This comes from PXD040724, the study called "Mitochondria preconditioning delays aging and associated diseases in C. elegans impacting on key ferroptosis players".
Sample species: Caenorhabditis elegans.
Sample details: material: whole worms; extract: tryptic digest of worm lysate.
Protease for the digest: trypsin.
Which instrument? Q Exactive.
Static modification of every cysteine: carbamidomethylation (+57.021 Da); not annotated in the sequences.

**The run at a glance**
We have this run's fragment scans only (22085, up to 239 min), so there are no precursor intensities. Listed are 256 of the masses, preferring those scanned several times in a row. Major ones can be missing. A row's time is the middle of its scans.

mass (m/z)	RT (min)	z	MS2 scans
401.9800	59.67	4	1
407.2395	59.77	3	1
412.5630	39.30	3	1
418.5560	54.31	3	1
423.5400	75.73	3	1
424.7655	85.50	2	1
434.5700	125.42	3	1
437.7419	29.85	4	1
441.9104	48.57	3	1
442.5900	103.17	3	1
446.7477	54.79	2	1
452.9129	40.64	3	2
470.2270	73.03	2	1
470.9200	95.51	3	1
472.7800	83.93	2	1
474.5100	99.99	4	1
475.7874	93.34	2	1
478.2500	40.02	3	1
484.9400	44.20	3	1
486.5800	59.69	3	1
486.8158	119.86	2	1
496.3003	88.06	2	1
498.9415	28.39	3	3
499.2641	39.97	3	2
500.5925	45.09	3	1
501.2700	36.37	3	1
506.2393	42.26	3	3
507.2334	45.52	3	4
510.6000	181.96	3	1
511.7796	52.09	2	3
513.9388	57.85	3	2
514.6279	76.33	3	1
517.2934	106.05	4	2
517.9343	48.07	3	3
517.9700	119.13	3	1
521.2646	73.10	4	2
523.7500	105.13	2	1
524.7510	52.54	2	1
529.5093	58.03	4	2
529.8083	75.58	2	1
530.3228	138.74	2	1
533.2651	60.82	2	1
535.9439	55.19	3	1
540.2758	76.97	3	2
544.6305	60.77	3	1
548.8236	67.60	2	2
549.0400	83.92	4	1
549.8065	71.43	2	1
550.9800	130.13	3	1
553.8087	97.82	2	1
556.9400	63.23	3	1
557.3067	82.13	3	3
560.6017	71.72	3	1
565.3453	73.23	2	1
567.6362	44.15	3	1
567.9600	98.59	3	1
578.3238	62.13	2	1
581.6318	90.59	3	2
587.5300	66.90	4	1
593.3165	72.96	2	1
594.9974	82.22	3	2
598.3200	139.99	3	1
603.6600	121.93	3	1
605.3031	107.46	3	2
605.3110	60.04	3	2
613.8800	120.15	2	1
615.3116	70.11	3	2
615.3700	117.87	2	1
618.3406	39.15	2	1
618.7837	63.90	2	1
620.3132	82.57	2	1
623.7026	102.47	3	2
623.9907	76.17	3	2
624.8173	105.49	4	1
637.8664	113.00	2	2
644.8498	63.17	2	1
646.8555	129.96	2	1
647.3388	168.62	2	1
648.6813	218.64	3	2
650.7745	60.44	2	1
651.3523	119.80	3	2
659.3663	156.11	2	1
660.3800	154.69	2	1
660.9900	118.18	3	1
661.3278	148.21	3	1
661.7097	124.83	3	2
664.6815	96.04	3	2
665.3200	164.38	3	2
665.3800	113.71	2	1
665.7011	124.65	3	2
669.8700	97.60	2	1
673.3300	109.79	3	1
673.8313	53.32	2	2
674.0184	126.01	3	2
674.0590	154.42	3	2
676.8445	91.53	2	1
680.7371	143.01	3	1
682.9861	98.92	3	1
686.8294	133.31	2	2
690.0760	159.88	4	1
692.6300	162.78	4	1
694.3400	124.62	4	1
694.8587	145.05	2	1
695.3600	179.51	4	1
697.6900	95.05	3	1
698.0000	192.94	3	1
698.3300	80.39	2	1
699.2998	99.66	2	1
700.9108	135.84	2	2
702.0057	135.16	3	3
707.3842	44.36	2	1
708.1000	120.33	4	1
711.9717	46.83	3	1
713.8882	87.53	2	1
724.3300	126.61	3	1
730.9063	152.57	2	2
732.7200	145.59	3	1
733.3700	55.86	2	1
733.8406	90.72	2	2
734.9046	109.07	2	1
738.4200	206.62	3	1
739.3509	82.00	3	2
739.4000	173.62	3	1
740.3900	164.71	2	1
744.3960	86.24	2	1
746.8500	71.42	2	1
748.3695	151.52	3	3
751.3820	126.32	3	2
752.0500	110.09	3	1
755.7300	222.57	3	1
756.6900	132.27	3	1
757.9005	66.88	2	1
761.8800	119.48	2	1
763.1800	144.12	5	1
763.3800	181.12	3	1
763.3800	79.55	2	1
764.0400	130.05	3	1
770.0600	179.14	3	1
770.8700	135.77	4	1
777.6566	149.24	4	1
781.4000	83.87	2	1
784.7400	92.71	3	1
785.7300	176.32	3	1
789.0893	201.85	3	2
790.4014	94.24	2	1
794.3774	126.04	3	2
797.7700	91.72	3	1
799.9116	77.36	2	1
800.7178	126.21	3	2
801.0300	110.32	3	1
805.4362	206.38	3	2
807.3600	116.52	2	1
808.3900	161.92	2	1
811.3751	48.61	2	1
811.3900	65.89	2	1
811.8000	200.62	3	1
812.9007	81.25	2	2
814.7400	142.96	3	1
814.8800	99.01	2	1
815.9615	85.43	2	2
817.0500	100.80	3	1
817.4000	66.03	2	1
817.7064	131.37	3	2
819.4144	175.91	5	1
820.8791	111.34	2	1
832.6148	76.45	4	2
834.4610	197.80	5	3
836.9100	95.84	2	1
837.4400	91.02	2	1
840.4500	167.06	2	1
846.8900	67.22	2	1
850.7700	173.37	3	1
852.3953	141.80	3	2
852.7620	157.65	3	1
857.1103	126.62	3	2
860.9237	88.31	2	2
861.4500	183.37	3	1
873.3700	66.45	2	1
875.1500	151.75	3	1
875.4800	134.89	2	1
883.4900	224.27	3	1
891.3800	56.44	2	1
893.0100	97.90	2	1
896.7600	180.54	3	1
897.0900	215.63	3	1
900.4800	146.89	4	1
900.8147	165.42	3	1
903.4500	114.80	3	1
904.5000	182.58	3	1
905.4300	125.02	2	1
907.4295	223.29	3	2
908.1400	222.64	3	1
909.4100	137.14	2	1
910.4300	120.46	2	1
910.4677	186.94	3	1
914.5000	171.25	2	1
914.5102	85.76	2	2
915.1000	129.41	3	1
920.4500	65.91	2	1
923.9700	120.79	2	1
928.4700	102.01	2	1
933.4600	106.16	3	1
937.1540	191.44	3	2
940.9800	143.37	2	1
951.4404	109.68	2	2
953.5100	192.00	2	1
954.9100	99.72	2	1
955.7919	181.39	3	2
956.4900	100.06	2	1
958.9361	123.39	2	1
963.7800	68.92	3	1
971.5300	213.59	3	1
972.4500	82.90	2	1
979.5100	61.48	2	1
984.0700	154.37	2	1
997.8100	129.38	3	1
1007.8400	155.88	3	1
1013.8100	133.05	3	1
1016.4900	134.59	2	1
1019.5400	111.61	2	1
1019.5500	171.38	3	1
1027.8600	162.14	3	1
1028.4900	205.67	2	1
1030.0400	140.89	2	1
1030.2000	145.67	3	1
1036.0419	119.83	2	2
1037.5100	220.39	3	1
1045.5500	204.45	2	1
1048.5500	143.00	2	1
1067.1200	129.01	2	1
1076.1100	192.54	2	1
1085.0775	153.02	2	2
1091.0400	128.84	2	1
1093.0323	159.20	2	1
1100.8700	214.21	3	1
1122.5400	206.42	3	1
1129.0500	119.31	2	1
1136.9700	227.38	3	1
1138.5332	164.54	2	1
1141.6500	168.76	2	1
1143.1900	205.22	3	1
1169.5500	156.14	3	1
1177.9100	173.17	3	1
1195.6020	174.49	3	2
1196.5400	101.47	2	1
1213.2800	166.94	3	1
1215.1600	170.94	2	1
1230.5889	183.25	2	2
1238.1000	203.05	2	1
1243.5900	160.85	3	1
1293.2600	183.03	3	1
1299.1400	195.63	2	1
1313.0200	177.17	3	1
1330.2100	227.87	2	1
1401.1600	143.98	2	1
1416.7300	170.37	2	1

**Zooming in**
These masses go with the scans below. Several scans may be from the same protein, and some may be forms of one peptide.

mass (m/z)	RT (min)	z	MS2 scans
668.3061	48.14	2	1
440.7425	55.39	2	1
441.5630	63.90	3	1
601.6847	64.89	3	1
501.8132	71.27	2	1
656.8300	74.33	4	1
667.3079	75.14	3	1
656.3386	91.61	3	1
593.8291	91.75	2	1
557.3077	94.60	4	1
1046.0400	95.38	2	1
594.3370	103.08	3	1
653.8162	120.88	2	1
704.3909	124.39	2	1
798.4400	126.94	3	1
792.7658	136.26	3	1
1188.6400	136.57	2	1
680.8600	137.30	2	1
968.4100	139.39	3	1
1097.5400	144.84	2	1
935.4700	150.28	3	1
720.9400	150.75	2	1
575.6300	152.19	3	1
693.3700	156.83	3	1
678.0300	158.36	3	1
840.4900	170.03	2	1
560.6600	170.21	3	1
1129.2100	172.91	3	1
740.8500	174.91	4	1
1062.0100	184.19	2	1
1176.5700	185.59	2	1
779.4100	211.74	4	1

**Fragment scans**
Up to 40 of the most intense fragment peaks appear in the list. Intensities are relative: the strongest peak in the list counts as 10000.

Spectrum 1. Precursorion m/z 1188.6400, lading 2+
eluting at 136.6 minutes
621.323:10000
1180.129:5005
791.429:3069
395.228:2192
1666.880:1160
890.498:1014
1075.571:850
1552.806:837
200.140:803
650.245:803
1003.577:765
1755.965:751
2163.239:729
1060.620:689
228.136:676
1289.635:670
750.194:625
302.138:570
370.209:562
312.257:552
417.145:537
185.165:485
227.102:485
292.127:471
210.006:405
Suggested sequence: QVIAANLDKEYAGIVGLPEFTK
Reliability: 90%
Source protein: Aspartate aminotransferase (got-2.2, Q17994)
Fragment annotation:
621.323:10000 <y5>
1180.129:5005 <p-NH3++>
791.429:3069 <y7>
395.228:2192 <y3>
1666.880:1160 <y15>
890.498:1014 <y8>
1075.571:850 <?>
1552.806:837 <?>
200.140:803 <a2>
650.245:803 <?>
1003.577:765 <y9>
1755.965:751 <b17>
2163.239:729 <?>
1060.620:689 <y10>
228.136:676 <b2>
1289.635:670 <?>
750.194:625 <?>
302.138:570 <?>
370.209:562 <internal IAAN>
312.257:552 <?>
417.145:537 <?>
185.165:485 <?>
227.102:485 <internal PE>
292.127:471 <internal YAG>
210.006:405 <?>

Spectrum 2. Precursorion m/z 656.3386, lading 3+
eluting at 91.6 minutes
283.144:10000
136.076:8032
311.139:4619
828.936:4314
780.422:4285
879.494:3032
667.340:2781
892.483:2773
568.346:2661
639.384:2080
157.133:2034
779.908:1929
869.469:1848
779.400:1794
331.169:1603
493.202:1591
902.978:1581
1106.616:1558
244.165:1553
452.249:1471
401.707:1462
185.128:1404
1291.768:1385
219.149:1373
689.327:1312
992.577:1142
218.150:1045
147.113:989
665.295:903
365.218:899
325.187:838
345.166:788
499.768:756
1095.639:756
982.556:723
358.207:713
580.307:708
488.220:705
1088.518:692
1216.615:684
Suggested sequence: YFVEQGHNIVLSQSFAK
Reliability: 99%
Source protein: Aspartate aminotransferase (got-2.2, Q17994)
Fragment annotation:
283.144:10000 <a2>
136.076:8032 <immonium Y>
311.139:4619 <b2>
828.936:4314 <y15++>
780.422:4285 <y7>
879.494:3032 <y8>
667.340:2781 <y6>
892.483:2773 <?>
568.346:2661 <?>
639.384:2080 <?>
157.133:2034 <?>
779.908:1929 <y14++ isotope>
869.469:1848 <?>
779.400:1794 <y14++>
331.169:1603 <?>
493.202:1591 <?>
902.978:1581 <?>
1106.616:1558 <y10>
244.165:1553 <?>
452.249:1471 <y4>
401.707:1462 <?>
185.128:1404 <?>
1291.768:1385 <?>
219.149:1373 <?>
689.327:1312 <?>
992.577:1142 <y9>
218.150:1045 <y2>
147.113:989 <y1>
665.295:903 <?>
365.218:899 <y3>
325.187:838 <?>
345.166:788 <?>
499.768:756 <?>
1095.639:756 <?>
982.556:723 <?>
358.207:713 <?>
580.307:708 <y5>
488.220:705 <b8++>
1088.518:692 <b9>
1216.615:684 <?>

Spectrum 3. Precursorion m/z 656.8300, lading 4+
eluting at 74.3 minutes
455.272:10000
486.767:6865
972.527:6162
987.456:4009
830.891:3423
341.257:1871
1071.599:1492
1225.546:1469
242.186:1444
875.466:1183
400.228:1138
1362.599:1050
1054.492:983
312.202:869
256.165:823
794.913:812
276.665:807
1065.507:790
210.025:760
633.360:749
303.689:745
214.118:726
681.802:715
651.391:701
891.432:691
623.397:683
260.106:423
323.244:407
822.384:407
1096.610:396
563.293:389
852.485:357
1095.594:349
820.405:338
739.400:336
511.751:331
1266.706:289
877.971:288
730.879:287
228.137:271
Suggested sequence: RAINPVPTDPSIHCGSVCVYPQR at M+1
Reliability: 90%
Source protein: Putative deoxyribose-phosphate aldolase (F09E5.3, Q19264)
Fragment annotation:
455.272:10000 <b4>
486.767:6865 <?>
972.527:6162 <?>
987.456:4009 <?>
830.891:3423 <?>
341.257:1871 <?>
1071.599:1492 <?>
1225.546:1469 <y10>
242.186:1444 <?>
875.466:1183 <?>
400.228:1138 <y3>
1362.599:1050 <y11>
1054.492:983 <?>
312.202:869 <?>
256.165:823 <?>
794.913:812 <?>
276.665:807 <b5++>
1065.507:790 <y9>
210.025:760 <?>
633.360:749 <?>
303.689:745 <?>
214.118:726 <?>
681.802:715 <y11++>
651.391:701 <b6>
891.432:691 <?>
623.397:683 <a6>
260.106:423 <?>
323.244:407 <?>
822.384:407 <y6>
1096.610:396 <?>
563.293:389 <y4>
852.485:357 <?>
1095.594:349 <?>
820.405:338 <?>
739.400:336 <?>
511.751:331 <?>
1266.706:289 <?>
877.971:288 <?>
730.879:287 <?>
228.137:271 <b4++>

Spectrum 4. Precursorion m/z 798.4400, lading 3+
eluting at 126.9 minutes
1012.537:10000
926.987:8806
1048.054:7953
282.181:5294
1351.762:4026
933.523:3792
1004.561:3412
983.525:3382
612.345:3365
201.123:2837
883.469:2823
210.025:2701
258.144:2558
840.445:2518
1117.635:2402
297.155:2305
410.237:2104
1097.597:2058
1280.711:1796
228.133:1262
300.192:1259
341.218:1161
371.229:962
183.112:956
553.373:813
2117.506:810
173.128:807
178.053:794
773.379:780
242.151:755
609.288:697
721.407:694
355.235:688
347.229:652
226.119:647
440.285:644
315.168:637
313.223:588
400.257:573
Suggested sequence: ISVAGISSNNVAYLAHALHQVTK
Reliability: 99%
Source protein: Aspartate aminotransferase (got-2.2, Q17994)
Fragment annotation:
1012.537:10000 <?>
926.987:8806 <y17++>
1048.054:7953 <?>
282.181:5294 <b3-H2O>
1351.762:4026 <y12>
933.523:3792 <y8>
1004.561:3412 <y9>
983.525:3382 <y18++>
612.345:3365 <y5>
201.123:2837 <b2>
883.469:2823 <y16++>
210.025:2701 <?>
258.144:2558 <internal SVA>
840.445:2518 <?>
1117.635:2402 <y10>
297.155:2305 <?>
410.237:2104 <b5-H2O>
1097.597:2058 <?>
1280.711:1796 <y11>
228.133:1262 <internal QV>
300.192:1259 <b3>
341.218:1161 <internal VAGI>
371.229:962 <b4>
183.112:956 <b2-H2O>
553.373:813 <?>
2117.506:810 <?>
173.128:807 <a2>
178.053:794 <?>
773.379:780 <?>
242.151:755 <internal AGI>
609.288:697 <?>
721.407:694 <?>
355.235:688 <?>
347.229:652 <y3>
226.119:647 <?>
440.285:644 <?>
315.168:637 <internal SVAG>
313.223:588 <?>
400.257:573 <?>

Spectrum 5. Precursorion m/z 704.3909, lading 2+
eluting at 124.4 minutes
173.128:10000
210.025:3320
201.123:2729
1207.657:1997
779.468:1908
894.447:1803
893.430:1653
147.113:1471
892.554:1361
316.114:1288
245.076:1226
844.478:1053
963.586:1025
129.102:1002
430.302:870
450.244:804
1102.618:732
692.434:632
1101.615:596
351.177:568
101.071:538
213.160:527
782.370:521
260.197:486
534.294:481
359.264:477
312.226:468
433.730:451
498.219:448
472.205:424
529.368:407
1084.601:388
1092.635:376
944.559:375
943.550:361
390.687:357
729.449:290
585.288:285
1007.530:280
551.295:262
Suggested sequence: TVDEALSYVALVK
Reliability: 98%
Source protein: Putative deoxyribose-phosphate aldolase (F09E5.3, Q19264)
Fragment annotation:
173.128:10000 <a2>
210.025:3320 <?>
201.123:2729 <b2>
1207.657:1997 <y11>
779.468:1908 <y7>
894.447:1803 <?>
893.430:1653 <?>
147.113:1471 <y1>
892.554:1361 <y8>
316.114:1288 <internal DEA>
245.076:1226 <internal DE>
844.478:1053 <?>
963.586:1025 <y9>
129.102:1002 <y1-H2O>
430.302:870 <y4>
450.244:804 <?>
1102.618:732 <?>
692.434:632 <y6>
1101.615:596 <?>
351.177:568 <?>
101.071:538 <?>
213.160:527 <internal LV>
782.370:521 <?>
260.197:486 <?>
534.294:481 <?>
359.264:477 <y3>
312.226:468 <?>
433.730:451 <?>
498.219:448 <b5-H2O>
472.205:424 <?>
529.368:407 <y5>
1084.601:388 <?>
1092.635:376 <y10>
944.559:375 <?>
943.550:361 <?>
390.687:357 <?>
729.449:290 <?>
585.288:285 <?>
1007.530:280 <?>
551.295:262 <?>

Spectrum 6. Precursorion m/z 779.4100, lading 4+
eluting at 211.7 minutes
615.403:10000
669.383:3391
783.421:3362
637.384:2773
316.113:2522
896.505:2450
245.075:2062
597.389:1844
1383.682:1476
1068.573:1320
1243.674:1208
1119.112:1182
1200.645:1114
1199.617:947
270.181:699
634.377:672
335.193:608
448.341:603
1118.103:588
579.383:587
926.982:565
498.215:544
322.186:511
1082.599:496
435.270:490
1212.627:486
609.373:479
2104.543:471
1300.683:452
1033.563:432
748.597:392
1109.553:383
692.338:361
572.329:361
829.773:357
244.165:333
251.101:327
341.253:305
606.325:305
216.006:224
Suggested sequence: TVDEALSYVALVKDILGDEWLNPHLFR at M+1
Reliability: 90%
Source protein: Putative deoxyribose-phosphate aldolase (F09E5.3, Q19264)
Fragment annotation:
615.403:10000 <?>
669.383:3391 <y5>
783.421:3362 <y6>
637.384:2773 <?>
316.113:2522 <internal DEA>
896.505:2450 <y7>
245.075:2062 <?>
597.389:1844 <?>
1383.682:1476 <y11>
1068.573:1320 <y18++>
1243.674:1208 <b12-H2O>
1119.112:1182 <?>
1200.645:1114 <?>
1199.617:947 <?>
270.181:699 <?>
634.377:672 <?>
335.193:608 <y5++>
448.341:603 <?>
1118.103:588 <y19++>
579.383:587 <?>
926.982:565 <y15++>
498.215:544 <b5-H2O>
322.186:511 <y2>
1082.599:496 <y8>
435.270:490 <y3>
1212.627:486 <?>
609.373:479 <?>
2104.543:471 <?>
1300.683:452 <?>
1033.563:432 <?>
748.597:392 <?>
1109.553:383 <b20++>
692.338:361 <y11++>
572.329:361 <y4>
829.773:357 <?>
244.165:333 <?>
251.101:327 <?>
341.253:305 <internal LVK>
606.325:305 <y9++>
216.006:224 <?>

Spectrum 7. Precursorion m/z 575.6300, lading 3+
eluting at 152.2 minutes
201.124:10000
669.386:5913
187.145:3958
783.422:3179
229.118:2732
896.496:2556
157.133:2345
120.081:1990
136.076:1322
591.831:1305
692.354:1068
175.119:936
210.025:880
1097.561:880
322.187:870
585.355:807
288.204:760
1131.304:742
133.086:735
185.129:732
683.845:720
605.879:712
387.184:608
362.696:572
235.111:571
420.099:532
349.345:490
Suggested sequence: DILGDEWLNPHLFR
Reliability: 99%
Source protein: Putative deoxyribose-phosphate aldolase (F09E5.3, Q19264)
Fragment annotation:
201.124:10000 <a2>
669.386:5913 <y5>
187.145:3958 <?>
783.422:3179 <y6>
229.118:2732 <b2>
896.496:2556 <y7>
157.133:2345 <?>
120.081:1990 <immonium F>
136.076:1322 <?>
591.831:1305 <?>
692.354:1068 <y11++>
175.119:936 <y1>
210.025:880 <?>
1097.561:880 <?>
322.187:870 <y2>
585.355:807 <?>
288.204:760 <?>
1131.304:742 <?>
133.086:735 <?>
185.129:732 <?>
683.845:720 <?>
605.879:712 <?>
387.184:608 <?>
362.696:572 <?>
235.111:571 <?>
420.099:532 <?>
349.345:490 <?>

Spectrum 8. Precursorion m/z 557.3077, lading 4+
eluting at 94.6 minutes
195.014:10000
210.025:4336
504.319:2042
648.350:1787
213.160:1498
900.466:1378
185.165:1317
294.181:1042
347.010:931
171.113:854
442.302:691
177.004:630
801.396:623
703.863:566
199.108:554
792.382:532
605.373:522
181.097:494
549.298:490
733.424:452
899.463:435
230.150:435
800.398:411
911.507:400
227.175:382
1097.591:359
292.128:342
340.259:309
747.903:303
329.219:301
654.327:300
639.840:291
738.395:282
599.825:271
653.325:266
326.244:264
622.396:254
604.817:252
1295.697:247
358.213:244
Suggested sequence: TKVIYQPTPTWGNHVPIFK
Reliability: 99%
Source protein: Aspartate aminotransferase (got-2.2, Q17994)
Fragment annotation:
195.014:10000 <?>
210.025:4336 <?>
504.319:2042 <y4>
648.350:1787 <y11++>
213.160:1498 <?>
900.466:1378 <?>
185.165:1317 <?>
294.181:1042 <y2>
347.010:931 <?>
171.113:854 <?>
442.302:691 <b4>
177.004:630 <?>
801.396:623 <?>
703.863:566 <?>
199.108:554 <?>
792.382:532 <?>
605.373:522 <b5>
181.097:494 <?>
549.298:490 <y9++>
733.424:452 <b6>
899.463:435 <?>
230.150:435 <b2>
800.398:411 <?>
911.507:400 <y8>
227.175:382 <?>
1097.591:359 <y9>
292.128:342 <?>
340.259:309 <?>
747.903:303 <?>
329.219:301 <b3>
654.327:300 <?>
639.840:291 <y11-NH3++>
738.395:282 <y13-H2O++>
599.825:271 <y10++>
653.325:266 <?>
326.244:264 <?>
622.396:254 <?>
604.817:252 <?>
1295.697:247 <y11>
358.213:244 <b6-H2O++>

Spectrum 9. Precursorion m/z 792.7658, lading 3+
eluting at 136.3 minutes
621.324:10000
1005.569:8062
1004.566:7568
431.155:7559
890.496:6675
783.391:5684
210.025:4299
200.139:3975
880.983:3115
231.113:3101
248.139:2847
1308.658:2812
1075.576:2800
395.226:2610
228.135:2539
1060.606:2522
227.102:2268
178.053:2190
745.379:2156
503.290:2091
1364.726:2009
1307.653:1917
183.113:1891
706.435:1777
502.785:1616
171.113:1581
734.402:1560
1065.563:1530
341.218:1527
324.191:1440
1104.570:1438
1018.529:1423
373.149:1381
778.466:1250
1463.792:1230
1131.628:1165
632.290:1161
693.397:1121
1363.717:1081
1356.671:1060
Same neutral mass as scan 1, in a different charge state and at about the same time. The peaks in common include scan 1's b2, y3, y5, y8 and y10.
Suggested sequence: QVIAANLDKEYAGIVGLPEFTK
Reliability: 90%
Source protein: Aspartate aminotransferase (got-2.2, Q17994)
Fragment annotation:
621.324:10000 <y5>
1005.569:8062 <?>
1004.566:7568 <?>
431.155:7559 <?>
890.496:6675 <y8>
783.391:5684 <?>
210.025:4299 <?>
200.139:3975 <a2>
880.983:3115 <?>
231.113:3101 <?>
248.139:2847 <?>
1308.658:2812 <?>
1075.576:2800 <?>
395.226:2610 <y3>
228.135:2539 <b2>
1060.606:2522 <y10>
227.102:2268 <?>
178.053:2190 <?>
745.379:2156 <?>
503.290:2091 <?>
1364.726:2009 <?>
1307.653:1917 <?>
183.113:1891 <?>
706.435:1777 <?>
502.785:1616 <?>
171.113:1581 <?>
734.402:1560 <y6>
1065.563:1530 <b10-NH3>
341.218:1527 <b3>
324.191:1440 <b3-NH3>
1104.570:1438 <?>
1018.529:1423 <y19++>
373.149:1381 <?>
778.466:1250 <?>
1463.792:1230 <?>
1131.628:1165 <y11>
632.290:1161 <?>
693.397:1121 <b7-NH3>
1363.717:1081 <?>
1356.671:1060 <b13-NH3>

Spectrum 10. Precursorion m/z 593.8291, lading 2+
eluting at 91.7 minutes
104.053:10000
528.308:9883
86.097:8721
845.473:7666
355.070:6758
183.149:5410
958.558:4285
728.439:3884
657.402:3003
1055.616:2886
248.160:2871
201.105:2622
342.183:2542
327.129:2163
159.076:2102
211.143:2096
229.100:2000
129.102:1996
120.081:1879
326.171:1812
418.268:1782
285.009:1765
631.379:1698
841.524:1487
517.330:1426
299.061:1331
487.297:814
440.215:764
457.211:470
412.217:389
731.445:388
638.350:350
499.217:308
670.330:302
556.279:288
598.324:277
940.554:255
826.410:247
Suggested sequence: MPIDVNVGITK
Reliability: 99%
Source protein: Succinate--CoA ligase [ADP-forming] subunit beta, mitochondrial (suca-1, P53588)
Fragment annotation:
104.053:10000 <immonium M>
528.308:9883 <y10++>
86.097:8721 <immonium L/I>
845.473:7666 <y8>
355.070:6758 <?>
183.149:5410 <internal PI-CO>
958.558:4285 <y9>
728.439:3884 <?>
657.402:3003 <?>
1055.616:2886 <y10>
248.160:2871 <y2>
201.105:2622 <a2>
342.183:2542 <b3>
327.129:2163 <?>
159.076:2102 <?>
211.143:2096 <internal PI>
229.100:2000 <b2>
129.102:1996 <y1-H2O>
120.081:1879 <?>
326.171:1812 <internal PID>
418.268:1782 <y4>
285.009:1765 <?>
631.379:1698 <y6>
841.524:1487 <?>
517.330:1426 <y5>
299.061:1331 <?>
487.297:814 <?>
440.215:764 <?>
457.211:470 <b4>
412.217:389 <?>
731.445:388 <?>
638.350:350 <internal PIDVNV>
499.217:308 <?>
670.330:302 <b6>
556.279:288 <b5>
598.324:277 <?>
940.554:255 <y9-H2O>
826.410:247 <b8>

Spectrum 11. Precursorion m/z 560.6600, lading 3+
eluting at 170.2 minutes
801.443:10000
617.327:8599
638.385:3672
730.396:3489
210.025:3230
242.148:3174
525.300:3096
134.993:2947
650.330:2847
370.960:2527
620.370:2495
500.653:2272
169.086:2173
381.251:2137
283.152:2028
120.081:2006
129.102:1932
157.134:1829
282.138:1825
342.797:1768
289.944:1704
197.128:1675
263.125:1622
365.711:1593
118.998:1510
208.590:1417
Suggested sequence: IGSPVALLQALEAQAAK
Reliability: 90%
Source protein: CHK kinase-like domain-containing protein (CELE_F49C12.7, Q27GQ6)
Fragment annotation:
801.443:10000 <y8>
617.327:8599 <y6>
638.385:3672 <b7>
730.396:3489 <y7>
210.025:3230 <?>
242.148:3174 <internal LQ>
525.300:3096 <b6>
134.993:2947 <?>
650.330:2847 <?>
370.960:2527 <?>
620.370:2495 <b7-H2O>
500.653:2272 <?>
169.086:2173 <?>
381.251:2137 <internal PVAL>
283.152:2028 <?>
120.081:2006 <?>
129.102:1932 <y1-H2O>
157.134:1829 <?>
282.138:1825 <?>
342.797:1768 <?>
289.944:1704 <?>
197.128:1675 <internal PV>
263.125:1622 <?>
365.711:1593 <y7++>
118.998:1510 <?>
208.590:1417 <?>

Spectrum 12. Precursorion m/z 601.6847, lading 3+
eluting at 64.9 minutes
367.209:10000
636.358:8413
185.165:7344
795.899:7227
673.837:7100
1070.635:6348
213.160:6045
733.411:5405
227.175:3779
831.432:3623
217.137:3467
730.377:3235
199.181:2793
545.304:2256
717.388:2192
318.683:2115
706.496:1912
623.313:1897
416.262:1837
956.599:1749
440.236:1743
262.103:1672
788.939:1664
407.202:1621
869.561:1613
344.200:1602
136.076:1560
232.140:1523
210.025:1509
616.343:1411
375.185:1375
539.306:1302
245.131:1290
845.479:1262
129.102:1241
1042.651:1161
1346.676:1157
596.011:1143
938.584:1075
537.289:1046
Suggested sequence: ILIRPLYSNPPVHGAR
Reliability: 99%
Source protein: Aspartate aminotransferase (got-2.2, Q17994)
Fragment annotation:
367.209:10000 <y7++>
636.358:8413 <y6>
185.165:7344 <?>
795.899:7227 <?>
673.837:7100 <?>
1070.635:6348 <b9>
213.160:6045 <?>
733.411:5405 <y7>
227.175:3779 <b2>
831.432:3623 <?>
217.137:3467 <?>
730.377:3235 <?>
199.181:2793 <a2>
545.304:2256 <?>
717.388:2192 <?>
318.683:2115 <y6++>
706.496:1912 <b6>
623.313:1897 <?>
416.262:1837 <?>
956.599:1749 <b8>
440.236:1743 <y4>
262.103:1672 <?>
788.939:1664 <y14++>
407.202:1621 <?>
869.561:1613 <b7>
344.200:1602 <?>
136.076:1560 <immonium Y>
232.140:1523 <?>
210.025:1509 <?>
616.343:1411 <?>
375.185:1375 <?>
539.306:1302 <y5>
245.131:1290 <?>
845.479:1262 <y15++>
129.102:1241 <?>
1042.651:1161 <?>
1346.676:1157 <?>
596.011:1143 <p-NH3+++>
938.584:1075 <b8-H2O>
537.289:1046 <?>
Likely co-fragmented peptide: VIMITGDNKNTAEAIGR (3+, m/z 601.65): b2 213.160, y2 232.140, b3 344.200, y4 416.262, y5 545.304, y6 616.343, y7 717.388, b7 730.377, y8 831.432

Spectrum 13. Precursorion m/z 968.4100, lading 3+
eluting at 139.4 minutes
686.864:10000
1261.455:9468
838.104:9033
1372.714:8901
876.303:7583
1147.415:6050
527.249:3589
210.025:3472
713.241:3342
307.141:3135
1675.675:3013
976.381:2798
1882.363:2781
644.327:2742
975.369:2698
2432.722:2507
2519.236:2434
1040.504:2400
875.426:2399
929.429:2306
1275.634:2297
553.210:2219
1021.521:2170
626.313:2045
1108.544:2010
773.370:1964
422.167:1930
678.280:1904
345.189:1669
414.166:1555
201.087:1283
Suggested sequence: GSDATLVEINPMAEDVNGDVYCMDCK
Reliability: 90%
Source protein: Succinate--CoA ligase [ADP-forming] subunit beta, mitochondrial (suca-1, P53588)
Fragment annotation:
686.864:10000 <?>
1261.455:9468 <y10>
838.104:9033 <?>
1372.714:8901 <?>
876.303:7583 <y6>
1147.415:6050 <y9>
527.249:3589 <b6-H2O>
210.025:3472 <?>
713.241:3342 <y5>
307.141:3135 <y2>
1675.675:3013 <?>
976.381:2798 <y7 isotope>
1882.363:2781 <?>
644.327:2742 <b7>
975.369:2698 <y7>
2432.722:2507 <?>
2519.236:2434 <?>
1040.504:2400 <?>
875.426:2399 <?>
929.429:2306 <?>
1275.634:2297 <?>
553.210:2219 <y4>
1021.521:2170 <?>
626.313:2045 <b7-H2O>
1108.544:2010 <?>
773.370:1964 <b8>
422.167:1930 <y3>
678.280:1904 <?>
345.189:1669 <?>
414.166:1555 <b5-H2O>
201.087:1283 <internal AE>

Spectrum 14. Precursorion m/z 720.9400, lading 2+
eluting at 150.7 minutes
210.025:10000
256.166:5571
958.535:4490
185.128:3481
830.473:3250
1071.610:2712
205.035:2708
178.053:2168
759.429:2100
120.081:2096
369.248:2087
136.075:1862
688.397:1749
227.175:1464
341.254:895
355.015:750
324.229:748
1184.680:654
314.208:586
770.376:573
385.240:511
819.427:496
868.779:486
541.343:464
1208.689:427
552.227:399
Suggested sequence: no peptide assigned
Seems to contain ions of: LAALLQAAALELSR (2+, m/z 720.43): b2 185.128, b3 256.166, b4 369.248, y6 688.397, y8 830.473, y9 958.535, y10 1071.610

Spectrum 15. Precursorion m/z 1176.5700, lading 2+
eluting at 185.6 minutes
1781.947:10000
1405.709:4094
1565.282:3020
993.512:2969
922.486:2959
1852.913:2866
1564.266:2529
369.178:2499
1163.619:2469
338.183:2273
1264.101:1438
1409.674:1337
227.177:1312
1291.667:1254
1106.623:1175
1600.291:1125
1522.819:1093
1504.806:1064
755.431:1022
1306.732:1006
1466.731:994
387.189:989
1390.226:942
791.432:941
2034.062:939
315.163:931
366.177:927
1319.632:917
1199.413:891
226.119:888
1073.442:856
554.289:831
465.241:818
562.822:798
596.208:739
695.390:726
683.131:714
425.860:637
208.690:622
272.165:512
Suggested sequence: LDGTIGCMVNGAGLAMATMDIIK
Reliability: 90%
Source protein: Succinate--CoA ligase [ADP-forming] subunit beta, mitochondrial (suca-1, P53588)
Fragment annotation:
1781.947:10000 <?>
1405.709:4094 <y14>
1565.282:3020 <?>
993.512:2969 <y9>
922.486:2959 <y8>
1852.913:2866 <y18>
1564.266:2529 <?>
369.178:2499 <b4-H2O>
1163.619:2469 <y11>
338.183:2273 <?>
1264.101:1438 <?>
1409.674:1337 <?>
227.177:1312 <?>
1291.667:1254 <y13>
1106.623:1175 <?>
1600.291:1125 <?>
1522.819:1093 <?>
1504.806:1064 <y15>
755.431:1022 <?>
1306.732:1006 <?>
1466.731:994 <?>
387.189:989 <b4>
1390.226:942 <?>
791.432:941 <y7>
2034.062:939 <?>
315.163:931 <?>
366.177:927 <?>
1319.632:917 <?>
1199.413:891 <?>
226.119:888 <?>
1073.442:856 <?>
554.289:831 <?>
465.241:818 <?>
562.822:798 <?>
596.208:739 <?>
695.390:726 <?>
683.131:714 <?>
425.860:637 <?>
208.690:622 <?>
272.165:512 <?>

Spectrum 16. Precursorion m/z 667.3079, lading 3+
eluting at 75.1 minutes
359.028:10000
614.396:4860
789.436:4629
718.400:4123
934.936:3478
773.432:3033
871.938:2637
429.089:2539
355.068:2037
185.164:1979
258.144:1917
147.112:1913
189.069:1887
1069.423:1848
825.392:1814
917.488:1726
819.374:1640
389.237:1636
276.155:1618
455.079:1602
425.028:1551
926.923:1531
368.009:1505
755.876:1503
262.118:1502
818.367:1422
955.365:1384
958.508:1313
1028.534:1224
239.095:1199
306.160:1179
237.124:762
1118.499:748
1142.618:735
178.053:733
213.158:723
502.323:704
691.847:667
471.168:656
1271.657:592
Suggested sequence: MGFSKDCEQQASEIIEK
Reliability: 99%
Source protein: Succinate--CoA ligase [ADP-forming] subunit beta, mitochondrial (suca-1, P53588)
Fragment annotation:
359.028:10000 <?>
614.396:4860 <?>
789.436:4629 <y7>
718.400:4123 <y6>
934.936:3478 <y16++>
773.432:3033 <?>
871.938:2637 <?>
429.089:2539 <?>
355.068:2037 <?>
185.164:1979 <?>
258.144:1917 <y2-H2O>
147.112:1913 <y1>
189.069:1887 <b2>
1069.423:1848 <?>
825.392:1814 <?>
917.488:1726 <y8>
819.374:1640 <?>
389.237:1636 <y3>
276.155:1618 <y2>
455.079:1602 <?>
425.028:1551 <?>
926.923:1531 <?>
368.009:1505 <?>
755.876:1503 <?>
262.118:1502 <?>
818.367:1422 <?>
955.365:1384 <b8>
958.508:1313 <?>
1028.534:1224 <y9-NH3>
239.095:1199 <?>
306.160:1179 <?>
237.124:762 <?>
1118.499:748 <?>
1142.618:735 <?>
178.053:733 <?>
213.158:723 <?>
502.323:704 <y4>
691.847:667 <?>
471.168:656 <?>
1271.657:592 <?>

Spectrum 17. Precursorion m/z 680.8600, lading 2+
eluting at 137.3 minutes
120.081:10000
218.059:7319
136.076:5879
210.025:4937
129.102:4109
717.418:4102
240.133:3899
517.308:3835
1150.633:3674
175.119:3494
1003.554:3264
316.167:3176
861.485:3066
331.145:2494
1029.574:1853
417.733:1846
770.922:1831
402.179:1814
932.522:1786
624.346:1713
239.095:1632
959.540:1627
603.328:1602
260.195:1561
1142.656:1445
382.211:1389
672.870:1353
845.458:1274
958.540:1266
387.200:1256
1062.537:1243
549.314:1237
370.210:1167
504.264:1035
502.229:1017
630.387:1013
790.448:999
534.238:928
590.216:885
Suggested sequence: GCIAIELVEDIK at M+1
Reliability: 99%
Source protein: CHK kinase-like domain-containing protein (CELE_F49C12.7, Q27GQ6)
Fragment annotation:
120.081:10000 <?>
218.059:7319 <b2>
136.076:5879 <?>
210.025:4937 <?>
129.102:4109 <y1-H2O>
717.418:4102 <?>
240.133:3899 <?>
517.308:3835 <?>
1150.633:3674 <?>
175.119:3494 <?>
1003.554:3264 <?>
316.167:3176 <?>
861.485:3066 <?>
331.145:2494 <b3>
1029.574:1853 <y9>
417.733:1846 <?>
770.922:1831 <?>
402.179:1814 <b4>
932.522:1786 <?>
624.346:1713 <?>
239.095:1632 <?>
959.540:1627 <y8 isotope>
603.328:1602 <y5>
260.195:1561 <y2>
1142.656:1445 <y10>
382.211:1389 <?>
672.870:1353 <?>
845.458:1274 <y7>
958.540:1266 <y8>
387.200:1256 <?>
1062.537:1243 <?>
549.314:1237 <?>
370.210:1167 <?>
504.264:1035 <y4>
502.229:1017 <?>
630.387:1013 <?>
790.448:999 <?>
534.238:928 <?>
590.216:885 <?>

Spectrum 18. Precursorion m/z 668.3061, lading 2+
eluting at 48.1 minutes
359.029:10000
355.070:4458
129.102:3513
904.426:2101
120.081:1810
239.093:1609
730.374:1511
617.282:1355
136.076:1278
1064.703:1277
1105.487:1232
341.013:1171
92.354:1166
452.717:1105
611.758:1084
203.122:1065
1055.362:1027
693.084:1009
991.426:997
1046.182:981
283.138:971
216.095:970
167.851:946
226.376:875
Suggested sequence: VMNTCLSPEER
Reliability: 90%
Source protein: CHK kinase-like domain-containing protein (CELE_F49C12.7, Q27GQ6)
Fragment annotation:
359.029:10000 <?>
355.070:4458 <?>
129.102:3513 <?>
904.426:2101 <?>
120.081:1810 <?>
239.093:1609 <?>
730.374:1511 <y6>
617.282:1355 <y5>
136.076:1278 <?>
1064.703:1277 <?>
1105.487:1232 <y9>
341.013:1171 <?>
92.354:1166 <?>
452.717:1105 <?>
611.758:1084 <?>
203.122:1065 <a2>
1055.362:1027 <?>
693.084:1009 <?>
991.426:997 <?>
1046.182:981 <?>
283.138:971 <?>
216.095:970 <?>
167.851:946 <?>
226.376:875 <?>

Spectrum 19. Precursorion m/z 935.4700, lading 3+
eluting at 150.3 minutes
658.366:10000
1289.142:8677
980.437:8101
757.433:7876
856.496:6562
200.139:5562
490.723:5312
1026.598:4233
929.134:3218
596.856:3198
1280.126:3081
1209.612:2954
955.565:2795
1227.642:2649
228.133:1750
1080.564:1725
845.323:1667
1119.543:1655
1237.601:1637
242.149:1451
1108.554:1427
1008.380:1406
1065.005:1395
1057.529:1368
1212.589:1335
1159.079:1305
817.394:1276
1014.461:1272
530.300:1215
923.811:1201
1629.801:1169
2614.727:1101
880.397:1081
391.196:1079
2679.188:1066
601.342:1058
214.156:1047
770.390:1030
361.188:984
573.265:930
Suggested sequence: not identified

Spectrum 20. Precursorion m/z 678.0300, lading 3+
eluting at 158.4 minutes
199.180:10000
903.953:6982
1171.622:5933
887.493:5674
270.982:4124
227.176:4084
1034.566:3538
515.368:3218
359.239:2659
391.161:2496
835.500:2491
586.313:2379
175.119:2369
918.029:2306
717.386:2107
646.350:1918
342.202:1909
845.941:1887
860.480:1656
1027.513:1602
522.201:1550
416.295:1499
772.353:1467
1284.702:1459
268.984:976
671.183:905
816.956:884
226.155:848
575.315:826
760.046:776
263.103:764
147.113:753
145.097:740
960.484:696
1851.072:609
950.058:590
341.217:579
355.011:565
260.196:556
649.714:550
Suggested sequence: LIDFQMIHFGLAATDLAR
Reliability: 99%
Source protein: CHK kinase-like domain-containing protein (CELE_F49C12.7, Q27GQ6)
Fragment annotation:
199.180:10000 <a2>
903.953:6982 <?>
1171.622:5933 <y11>
887.493:5674 <y9>
270.982:4124 <?>
227.176:4084 <b2>
1034.566:3538 <y10>
515.368:3218 <?>
359.239:2659 <y3>
391.161:2496 <internal DFQ>
835.500:2491 <?>
586.313:2379 <y11++>
175.119:2369 <y1>
918.029:2306 <?>
717.386:2107 <y7>
646.350:1918 <y6>
342.202:1909 <b3>
845.941:1887 <y15++>
860.480:1656 <?>
1027.513:1602 <?>
522.201:1550 <internal DFQM>
416.295:1499 <?>
772.353:1467 <?>
1284.702:1459 <y12>
268.984:976 <?>
671.183:905 <?>
816.956:884 <?>
226.155:848 <?>
575.315:826 <y5>
760.046:776 <?>
263.103:764 <internal DF>
147.113:753 <?>
145.097:740 <?>
960.484:696 <?>
1851.072:609 <?>
950.058:590 <?>
341.217:579 <?>
355.011:565 <?>
260.196:556 <?>
649.714:550 <?>

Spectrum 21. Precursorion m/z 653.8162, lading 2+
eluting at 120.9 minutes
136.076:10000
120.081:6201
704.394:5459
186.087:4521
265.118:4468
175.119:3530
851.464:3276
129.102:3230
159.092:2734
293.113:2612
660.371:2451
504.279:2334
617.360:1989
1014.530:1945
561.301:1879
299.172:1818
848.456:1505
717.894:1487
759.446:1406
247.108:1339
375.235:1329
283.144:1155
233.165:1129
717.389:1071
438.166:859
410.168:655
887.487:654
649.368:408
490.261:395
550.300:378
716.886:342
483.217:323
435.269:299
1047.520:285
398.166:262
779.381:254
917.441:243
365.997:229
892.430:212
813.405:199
Suggested sequence: EYYFSITLDR
Reliability: 99%
Source protein: Succinate--CoA ligase [ADP-forming] subunit beta, mitochondrial (suca-1, P53588)
Fragment annotation:
136.076:10000 <immonium Y>
120.081:6201 <immonium F>
704.394:5459 <y6>
186.087:4521 <?>
265.118:4468 <a2>
175.119:3530 <y1>
851.464:3276 <y7>
129.102:3230 <?>
159.092:2734 <?>
293.113:2612 <b2>
660.371:2451 <?>
504.279:2334 <y4>
617.360:1989 <y5>
1014.530:1945 <y8>
561.301:1879 <?>
299.172:1818 <?>
848.456:1505 <?>
717.894:1487 <?>
759.446:1406 <?>
247.108:1339 <?>
375.235:1329 <?>
283.144:1155 <?>
233.165:1129 <?>
717.389:1071 <?>
438.166:859 <b3-H2O>
410.168:655 <?>
887.487:654 <?>
649.368:408 <?>
490.261:395 <?>
550.300:378 <?>
716.886:342 <?>
483.217:323 <?>
435.269:299 <?>
1047.520:285 <?>
398.166:262 <?>
779.381:254 <?>
917.441:243 <?>
365.997:229 <?>
892.430:212 <?>
813.405:199 <?>
Likely co-fragmented peptide: GQIISNINACQVVADSIR (3+, m/z 653.34): b2 186.087, b3 299.172, y3 375.235, y4 490.261, y5 561.301, y6 660.371, y9 1047.520

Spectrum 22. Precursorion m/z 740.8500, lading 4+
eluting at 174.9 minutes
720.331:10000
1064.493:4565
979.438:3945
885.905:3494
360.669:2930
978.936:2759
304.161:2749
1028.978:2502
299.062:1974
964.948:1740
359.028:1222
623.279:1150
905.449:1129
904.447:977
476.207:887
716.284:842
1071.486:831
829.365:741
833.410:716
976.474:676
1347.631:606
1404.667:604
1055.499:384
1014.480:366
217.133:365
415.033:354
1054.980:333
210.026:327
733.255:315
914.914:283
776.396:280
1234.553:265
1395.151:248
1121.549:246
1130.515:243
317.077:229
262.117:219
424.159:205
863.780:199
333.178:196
Suggested sequence: no peptide assigned

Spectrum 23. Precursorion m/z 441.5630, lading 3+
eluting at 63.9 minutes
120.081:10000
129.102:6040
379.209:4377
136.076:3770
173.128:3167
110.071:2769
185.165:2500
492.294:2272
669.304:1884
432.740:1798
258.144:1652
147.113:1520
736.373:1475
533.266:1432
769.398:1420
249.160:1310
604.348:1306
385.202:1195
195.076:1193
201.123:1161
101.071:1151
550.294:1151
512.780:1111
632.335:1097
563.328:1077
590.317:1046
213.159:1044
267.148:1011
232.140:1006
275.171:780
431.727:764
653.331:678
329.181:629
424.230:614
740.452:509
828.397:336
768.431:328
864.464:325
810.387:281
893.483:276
Suggested sequence: EESIKWFQQK
Reliability: 99%
Source protein: Large ribosomal subunit protein uL5B (rpl-11.2, Q19162)
Fragment annotation:
120.081:10000 <immonium F>
129.102:6040 <y1-H2O>
379.209:4377 <?>
136.076:3770 <?>
173.128:3167 <?>
110.071:2769 <?>
185.165:2500 <?>
492.294:2272 <?>
669.304:1884 <?>
432.740:1798 <y6++>
258.144:1652 <y2-NH3>
147.113:1520 <y1>
736.373:1475 <y5>
533.266:1432 <y4-NH3>
769.398:1420 <?>
249.160:1310 <?>
604.348:1306 <?>
385.202:1195 <?>
195.076:1193 <?>
201.123:1161 <?>
101.071:1151 <immonium Q>
550.294:1151 <y4>
512.780:1111 <?>
632.335:1097 <?>
563.328:1077 <?>
590.317:1046 <?>
213.159:1044 <?>
267.148:1011 <?>
232.140:1006 <?>
275.171:780 <y2>
431.727:764 <?>
653.331:678 <?>
329.181:629 <?>
424.230:614 <y6-NH3++>
740.452:509 <?>
828.397:336 <?>
768.431:328 <?>
864.464:325 <y6>
810.387:281 <?>
893.483:276 <?>
Likely co-fragmented peptide: FAAHTGATAIFGR (3+, m/z 440.57): y2 232.140, y3 379.209, y4 492.294, y5 563.328, b9 828.397, y9 893.483

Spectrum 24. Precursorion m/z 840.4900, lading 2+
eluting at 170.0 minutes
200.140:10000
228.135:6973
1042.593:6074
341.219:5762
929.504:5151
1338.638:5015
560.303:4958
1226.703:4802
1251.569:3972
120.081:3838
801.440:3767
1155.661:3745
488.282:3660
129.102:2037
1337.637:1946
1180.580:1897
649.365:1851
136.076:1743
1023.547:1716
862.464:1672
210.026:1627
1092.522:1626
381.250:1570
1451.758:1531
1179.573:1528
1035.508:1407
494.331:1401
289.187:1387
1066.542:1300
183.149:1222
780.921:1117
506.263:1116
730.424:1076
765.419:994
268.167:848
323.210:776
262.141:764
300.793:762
Suggested sequence: IGSPVALLQALEAQAAK
Reliability: 99%
Source protein: CHK kinase-like domain-containing protein (CELE_F49C12.7, Q27GQ6)
Fragment annotation:
200.140:10000 <y2-H2O>
228.135:6973 <?>
1042.593:6074 <y10>
341.219:5762 <?>
929.504:5151 <y9>
1338.638:5015 <?>
560.303:4958 <?>
1226.703:4802 <y12>
1251.569:3972 <?>
120.081:3838 <?>
801.440:3767 <y8>
1155.661:3745 <y11>
488.282:3660 <y5>
129.102:2037 <y1-H2O>
1337.637:1946 <?>
1180.580:1897 <?>
649.365:1851 <?>
136.076:1743 <?>
1023.547:1716 <?>
862.464:1672 <?>
210.026:1627 <?>
1092.522:1626 <?>
381.250:1570 <internal PVAL>
1451.758:1531 <?>
1179.573:1528 <?>
1035.508:1407 <?>
494.331:1401 <internal PVALL>
289.187:1387 <y3>
1066.542:1300 <?>
183.149:1222 <?>
780.921:1117 <?>
506.263:1116 <?>
730.424:1076 <y7>
765.419:994 <?>
268.167:848 <internal PVA>
323.210:776 <?>
262.141:764 <?>
300.793:762 <?>

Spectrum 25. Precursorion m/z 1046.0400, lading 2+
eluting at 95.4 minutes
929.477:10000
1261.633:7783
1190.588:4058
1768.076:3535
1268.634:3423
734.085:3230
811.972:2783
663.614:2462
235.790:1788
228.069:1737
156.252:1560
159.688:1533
Suggested sequence: LNSNITSVAGGFPSGQYHLK at M+1
Reliability: 55%
Other contenders: something else, 45%
Source protein: Putative deoxyribose-phosphate aldolase (F09E5.3, Q19264), if the peptide is right
Fragment annotation:
929.477:10000 <y8>
1261.633:7783 <y12>
1190.588:4058 <y11>
1768.076:3535 <?>
1268.634:3423 <?>
734.085:3230 <?>
811.972:2783 <?>
663.614:2462 <?>
235.790:1788 <?>
228.069:1737 <?>
156.252:1560 <?>
159.688:1533 <?>

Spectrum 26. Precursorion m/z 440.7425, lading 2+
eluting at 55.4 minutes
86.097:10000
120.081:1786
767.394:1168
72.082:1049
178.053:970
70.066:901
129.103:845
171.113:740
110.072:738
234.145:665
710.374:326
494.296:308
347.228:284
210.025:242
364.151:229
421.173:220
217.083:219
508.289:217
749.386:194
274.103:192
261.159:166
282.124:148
Suggested sequence: IGSEFLSK
Reliability: 99%
Source protein: Aspartate aminotransferase (got-2.2, Q17994)
Fragment annotation:
86.097:10000 <immonium L/I>
120.081:1786 <immonium F>
767.394:1168 <y7>
72.082:1049 <?>
178.053:970 <?>
70.066:901 <?>
129.103:845 <y1-H2O>
171.113:740 <b2>
110.072:738 <?>
234.145:665 <y2>
710.374:326 <y6>
494.296:308 <y4>
347.228:284 <y3>
210.025:242 <?>
364.151:229 <internal SEF>
421.173:220 <internal GSEF>
217.083:219 <internal SE>
508.289:217 <?>
749.386:194 <y7-H2O>
274.103:192 <internal GSE>
261.159:166 <internal FL>
282.124:148 <?>

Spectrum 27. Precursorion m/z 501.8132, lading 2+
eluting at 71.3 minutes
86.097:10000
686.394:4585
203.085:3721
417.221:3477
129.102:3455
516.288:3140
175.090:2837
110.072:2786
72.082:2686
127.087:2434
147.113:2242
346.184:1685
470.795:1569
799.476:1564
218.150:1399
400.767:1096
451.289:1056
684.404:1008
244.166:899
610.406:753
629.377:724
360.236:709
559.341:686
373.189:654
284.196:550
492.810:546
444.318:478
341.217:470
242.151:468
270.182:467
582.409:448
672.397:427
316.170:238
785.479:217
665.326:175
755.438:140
Suggested sequence: TTLKDLLAK
Reliability: 99%
Source protein: Aspartate aminotransferase (got-2.2, Q17994)
Fragment annotation:
86.097:10000 <immonium L/I>
686.394:4585 <?>
203.085:3721 <?>
417.221:3477 <?>
129.102:3455 <y1-H2O>
516.288:3140 <?>
175.090:2837 <?>
110.072:2786 <?>
72.082:2686 <?>
127.087:2434 <?>
147.113:2242 <y1>
346.184:1685 <?>
470.795:1569 <?>
799.476:1564 <?>
218.150:1399 <y2>
400.767:1096 <y7++>
451.289:1056 <y8++>
684.404:1008 <?>
244.166:899 <?>
610.406:753 <?>
629.377:724 <?>
360.236:709 <?>
559.341:686 <y5>
373.189:654 <?>
284.196:550 <?>
492.810:546 <p-H2O++>
444.318:478 <y4>
341.217:470 <?>
242.151:468 <?>
270.182:467 <?>
582.409:448 <?>
672.397:427 <b6>
316.170:238 <?>
785.479:217 <b7>
665.326:175 <?>
755.438:140 <?>
Likely co-fragmented peptide: AMIGLVAGGGR (2+, m/z 501.28): b2 203.085, b3 316.170, y4 346.184, b4 373.189, y5 417.221, y6 516.288, y7 629.377, y8 686.394, y9 799.476

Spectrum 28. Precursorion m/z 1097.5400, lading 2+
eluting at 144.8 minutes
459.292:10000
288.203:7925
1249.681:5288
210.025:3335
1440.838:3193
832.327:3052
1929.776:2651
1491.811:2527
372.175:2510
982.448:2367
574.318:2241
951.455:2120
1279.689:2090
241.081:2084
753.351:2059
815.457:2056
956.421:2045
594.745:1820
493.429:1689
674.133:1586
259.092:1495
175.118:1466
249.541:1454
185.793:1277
Suggested sequence: (ac)-SELSDEEISLQALYDPSKK
Reliability: 90%
Source protein: Serine/threonine-protein phosphatase 4 regulatory subunit ppfr-4 (ppfr-4, Q9N4E9)
Fragment annotation:
459.292:10000 <y4>
288.203:7925 <?>
1249.681:5288 <y11>
210.025:3335 <?>
1440.838:3193 <?>
832.327:3052 <b7>
1929.776:2651 <?>
1491.811:2527 <y13>
372.175:2510 <b3>
982.448:2367 <?>
574.318:2241 <y5>
951.455:2120 <?>
1279.689:2090 <?>
241.081:2084 <b2-H2O>
753.351:2059 <?>
815.457:2056 <?>
956.421:2045 <?>
594.745:1820 <?>
493.429:1689 <?>
674.133:1586 <?>
259.092:1495 <b2>
175.118:1466 <?>
249.541:1454 <?>
185.793:1277 <?>

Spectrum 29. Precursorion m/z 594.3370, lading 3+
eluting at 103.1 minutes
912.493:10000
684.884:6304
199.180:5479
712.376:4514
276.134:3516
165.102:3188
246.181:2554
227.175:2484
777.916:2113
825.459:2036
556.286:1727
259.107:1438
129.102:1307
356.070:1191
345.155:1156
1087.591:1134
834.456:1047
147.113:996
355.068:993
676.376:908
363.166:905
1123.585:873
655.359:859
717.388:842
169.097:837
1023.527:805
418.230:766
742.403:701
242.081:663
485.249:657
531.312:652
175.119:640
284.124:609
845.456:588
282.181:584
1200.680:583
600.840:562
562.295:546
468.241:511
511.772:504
Suggested sequence: ILADPALNKQWLGDVK
Reliability: 99%
Source protein: Aspartate aminotransferase (got-2.2, Q17994)
Fragment annotation:
912.493:10000 <?>
684.884:6304 <y12++>
199.180:5479 <a2>
712.376:4514 <?>
276.134:3516 <?>
165.102:3188 <?>
246.181:2554 <y2>
227.175:2484 <b2>
777.916:2113 <y14++>
825.459:2036 <y15-H2O++>
556.286:1727 <?>
259.107:1438 <?>
129.102:1307 <y1-H2O>
356.070:1191 <?>
345.155:1156 <?>
1087.591:1134 <y9>
834.456:1047 <y15++>
147.113:996 <y1>
355.068:993 <?>
676.376:908 <y12-NH3++>
363.166:905 <?>
1123.585:873 <?>
655.359:859 <?>
717.388:842 <y6>
169.097:837 <internal PA>
1023.527:805 <?>
418.230:766 <y4>
742.403:701 <y13++>
242.081:663 <?>
485.249:657 <internal QWLG>
531.312:652 <y5>
175.119:640 <?>
284.124:609 <internal ADP>
845.456:588 <y7>
282.181:584 <internal PAL>
1200.680:583 <y10>
600.840:562 <y10++>
562.295:546 <?>
468.241:511 <?>
511.772:504 <?>

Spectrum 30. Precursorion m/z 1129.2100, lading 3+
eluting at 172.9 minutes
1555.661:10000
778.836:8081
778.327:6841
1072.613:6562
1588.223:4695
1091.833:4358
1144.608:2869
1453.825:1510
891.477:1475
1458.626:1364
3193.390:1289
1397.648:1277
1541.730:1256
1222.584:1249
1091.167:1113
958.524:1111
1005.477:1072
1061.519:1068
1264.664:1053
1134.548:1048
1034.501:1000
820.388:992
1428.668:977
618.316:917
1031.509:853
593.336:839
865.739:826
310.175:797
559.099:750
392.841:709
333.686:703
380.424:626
Suggested sequence: LPPDVAANISDEFISFLPPCHNSENYFYK at M+1
Reliability: 60%
Other contenders: something else, 40%
Source protein: CHK kinase-like domain-containing protein (CELE_F49C12.7, Q27GQ6), if the peptide is right
Fragment annotation:
1555.661:10000 <y12>
778.836:8081 <y12++ isotope>
778.327:6841 <y12++>
1072.613:6562 <?>
1588.223:4695 <?>
1091.833:4358 <?>
1144.608:2869 <?>
1453.825:1510 <?>
891.477:1475 <b9>
1458.626:1364 <y11>
3193.390:1289 <?>
1397.648:1277 <?>
1541.730:1256 <?>
1222.584:1249 <b12>
1091.167:1113 <y28+++>
958.524:1111 <?>
1005.477:1072 <?>
1061.519:1068 <?>
1264.664:1053 <?>
1134.548:1048 <?>
1034.501:1000 <?>
820.388:992 <?>
1428.668:977 <?>
618.316:917 <?>
1031.509:853 <?>
593.336:839 <b6>
865.739:826 <?>
310.175:797 <y2>
559.099:750 <?>
392.841:709 <?>
333.686:703 <?>
380.424:626 <?>

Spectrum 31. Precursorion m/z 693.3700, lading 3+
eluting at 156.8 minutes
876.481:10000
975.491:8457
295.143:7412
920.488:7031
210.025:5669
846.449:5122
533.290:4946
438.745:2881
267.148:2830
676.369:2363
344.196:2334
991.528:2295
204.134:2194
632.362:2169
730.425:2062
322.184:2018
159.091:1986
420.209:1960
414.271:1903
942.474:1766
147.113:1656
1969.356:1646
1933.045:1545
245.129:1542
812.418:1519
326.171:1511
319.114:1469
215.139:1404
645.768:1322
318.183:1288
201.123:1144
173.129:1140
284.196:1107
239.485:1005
Suggested sequence: no reliable match

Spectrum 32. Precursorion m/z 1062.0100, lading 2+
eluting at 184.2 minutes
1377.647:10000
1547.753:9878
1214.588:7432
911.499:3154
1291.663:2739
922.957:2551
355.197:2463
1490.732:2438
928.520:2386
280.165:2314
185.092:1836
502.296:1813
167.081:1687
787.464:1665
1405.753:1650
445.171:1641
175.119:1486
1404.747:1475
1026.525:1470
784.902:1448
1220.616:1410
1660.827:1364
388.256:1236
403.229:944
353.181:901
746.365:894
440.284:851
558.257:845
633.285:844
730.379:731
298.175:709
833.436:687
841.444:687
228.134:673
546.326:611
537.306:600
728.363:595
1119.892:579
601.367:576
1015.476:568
Suggested sequence: YDPSIGIYGMDFYVVLDR
Reliability: 99%
Source protein: Large ribosomal subunit protein uL5B (rpl-11.2, Q19162)
Fragment annotation:
1377.647:10000 <y11>
1547.753:9878 <y13>
1214.588:7432 <y10>
911.499:3154 <y7>
1291.663:2739 <?>
922.957:2551 <y16++>
355.197:2463 <internal PSIG>
1490.732:2438 <y12>
928.520:2386 <?>
280.165:2314 <internal PSI-H2O>
185.092:1836 <internal PS>
502.296:1813 <y4>
167.081:1687 <internal PS-H2O>
787.464:1665 <?>
1405.753:1650 <?>
445.171:1641 <b4-H2O>
175.119:1486 <y1>
1404.747:1475 <?>
1026.525:1470 <y8>
784.902:1448 <?>
1220.616:1410 <?>
1660.827:1364 <y14>
388.256:1236 <?>
403.229:944 <y3>
353.181:901 <?>
746.365:894 <b7>
440.284:851 <?>
558.257:845 <b5-H2O>
633.285:844 <b6>
730.379:731 <?>
298.175:709 <internal PSI>
833.436:687 <?>
841.444:687 <?>
228.134:673 <?>
546.326:611 <?>
537.306:600 <?>
728.363:595 <b7-H2O>
1119.892:579 <?>
601.367:576 <y5>
1015.476:568 <?>

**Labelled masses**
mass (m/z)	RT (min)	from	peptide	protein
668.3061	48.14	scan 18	VMNTCLSPEER	CHK kinase-like domain-containing protein (Q27GQ6)
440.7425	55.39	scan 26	IGSEFLSK	got-2.2
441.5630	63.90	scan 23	EESIKWFQQK	rpl-11.2
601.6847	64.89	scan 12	ILIRPLYSNPPVHGAR	got-2.2
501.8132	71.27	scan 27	TTLKDLLAK	got-2.2
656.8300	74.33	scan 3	RAINPVPTDPSIHCGSVCVYPQR at M+1	F09E5.3
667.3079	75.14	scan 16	MGFSKDCEQQASEIIEK	suca-1
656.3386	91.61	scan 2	YFVEQGHNIVLSQSFAK	got-2.2
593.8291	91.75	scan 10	MPIDVNVGITK	suca-1
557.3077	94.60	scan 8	TKVIYQPTPTWGNHVPIFK	got-2.2
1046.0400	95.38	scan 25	LNSNITSVAGGFPSGQYHLK at M+1 (uncertain)	F09E5.3, if the peptide is right
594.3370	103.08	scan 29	ILADPALNKQWLGDVK	got-2.2
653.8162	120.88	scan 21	EYYFSITLDR	suca-1
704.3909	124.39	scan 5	TVDEALSYVALVK	F09E5.3
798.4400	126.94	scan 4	ISVAGISSNNVAYLAHALHQVTK	got-2.2
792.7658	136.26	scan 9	QVIAANLDKEYAGIVGLPEFTK	got-2.2
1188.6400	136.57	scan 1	QVIAANLDKEYAGIVGLPEFTK	got-2.2
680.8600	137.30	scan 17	GCIAIELVEDIK at M+1	CHK kinase-like domain-containing protein (Q27GQ6)
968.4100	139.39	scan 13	GSDATLVEINPMAEDVNGDVYCMDCK	suca-1
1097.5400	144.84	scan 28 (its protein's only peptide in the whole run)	(ac)-SELSDEEISLQALYDPSKK	ppfr-4 (rests on one peptide)
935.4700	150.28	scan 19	unlabelled	-
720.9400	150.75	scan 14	unlabelled	-
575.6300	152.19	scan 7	DILGDEWLNPHLFR	F09E5.3
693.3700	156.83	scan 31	unlabelled	-
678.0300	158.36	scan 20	LIDFQMIHFGLAATDLAR	CHK kinase-like domain-containing protein (Q27GQ6)
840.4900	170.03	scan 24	IGSPVALLQALEAQAAK	CHK kinase-like domain-containing protein (Q27GQ6)
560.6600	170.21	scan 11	IGSPVALLQALEAQAAK	CHK kinase-like domain-containing protein (Q27GQ6)
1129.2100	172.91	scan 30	LPPDVAANISDEFISFLPPCHNSENYFYK at M+1 (uncertain)	CHK kinase-like domain-containing protein (Q27GQ6), if the peptide is right
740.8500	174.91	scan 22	unlabelled	-
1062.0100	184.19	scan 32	YDPSIGIYGMDFYVVLDR	rpl-11.2
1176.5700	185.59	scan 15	LDGTIGCMVNGAGLAMATMDIIK	suca-1
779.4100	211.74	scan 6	TVDEALSYVALVKDILGDEWLNPHLFR at M+1	F09E5.3

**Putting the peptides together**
- Scans 1, 2, 4, 8, 9, 12, 26, 27 and 29: 8 peptides of Aspartate aminotransferase (got-2.2, Q17994). These scans cover residues 71-92, 125-132, 136-154, 247-263, 294-309, 314-329, 340-348 and 392-414 of its 414 residues.
- Scans 3, 5, 6 and 7: 4 peptides of Putative deoxyribose-phosphate aldolase (F09E5.3, Q19264). These scans cover residues 85-107 and 263-289 of its 303 residues. Scan 25 may belong here too.
- Scans 10, 13, 15, 16 and 21: 5 peptides of Succinate--CoA ligase [ADP-forming] subunit beta, mitochondrial (suca-1, P53588). These scans cover residues 137-146, 177-187, 197-213, 220-245 and 285-307 of its 435 residues.
- Scans 11, 17, 18, 20 and 24: 4 peptides of CHK kinase-like domain-containing protein (CELE_F49C12.7, Q27GQ6). These scans cover residues 109-125, 185-196 and 320-348 of its 448 residues. Scan 30 may belong here too.
- Scans 23 and 32: 2 peptides of Large ribosomal subunit protein uL5B (rpl-11.2, Q19162). These scans cover residues 126-143 and 167-176 of its 196 residues.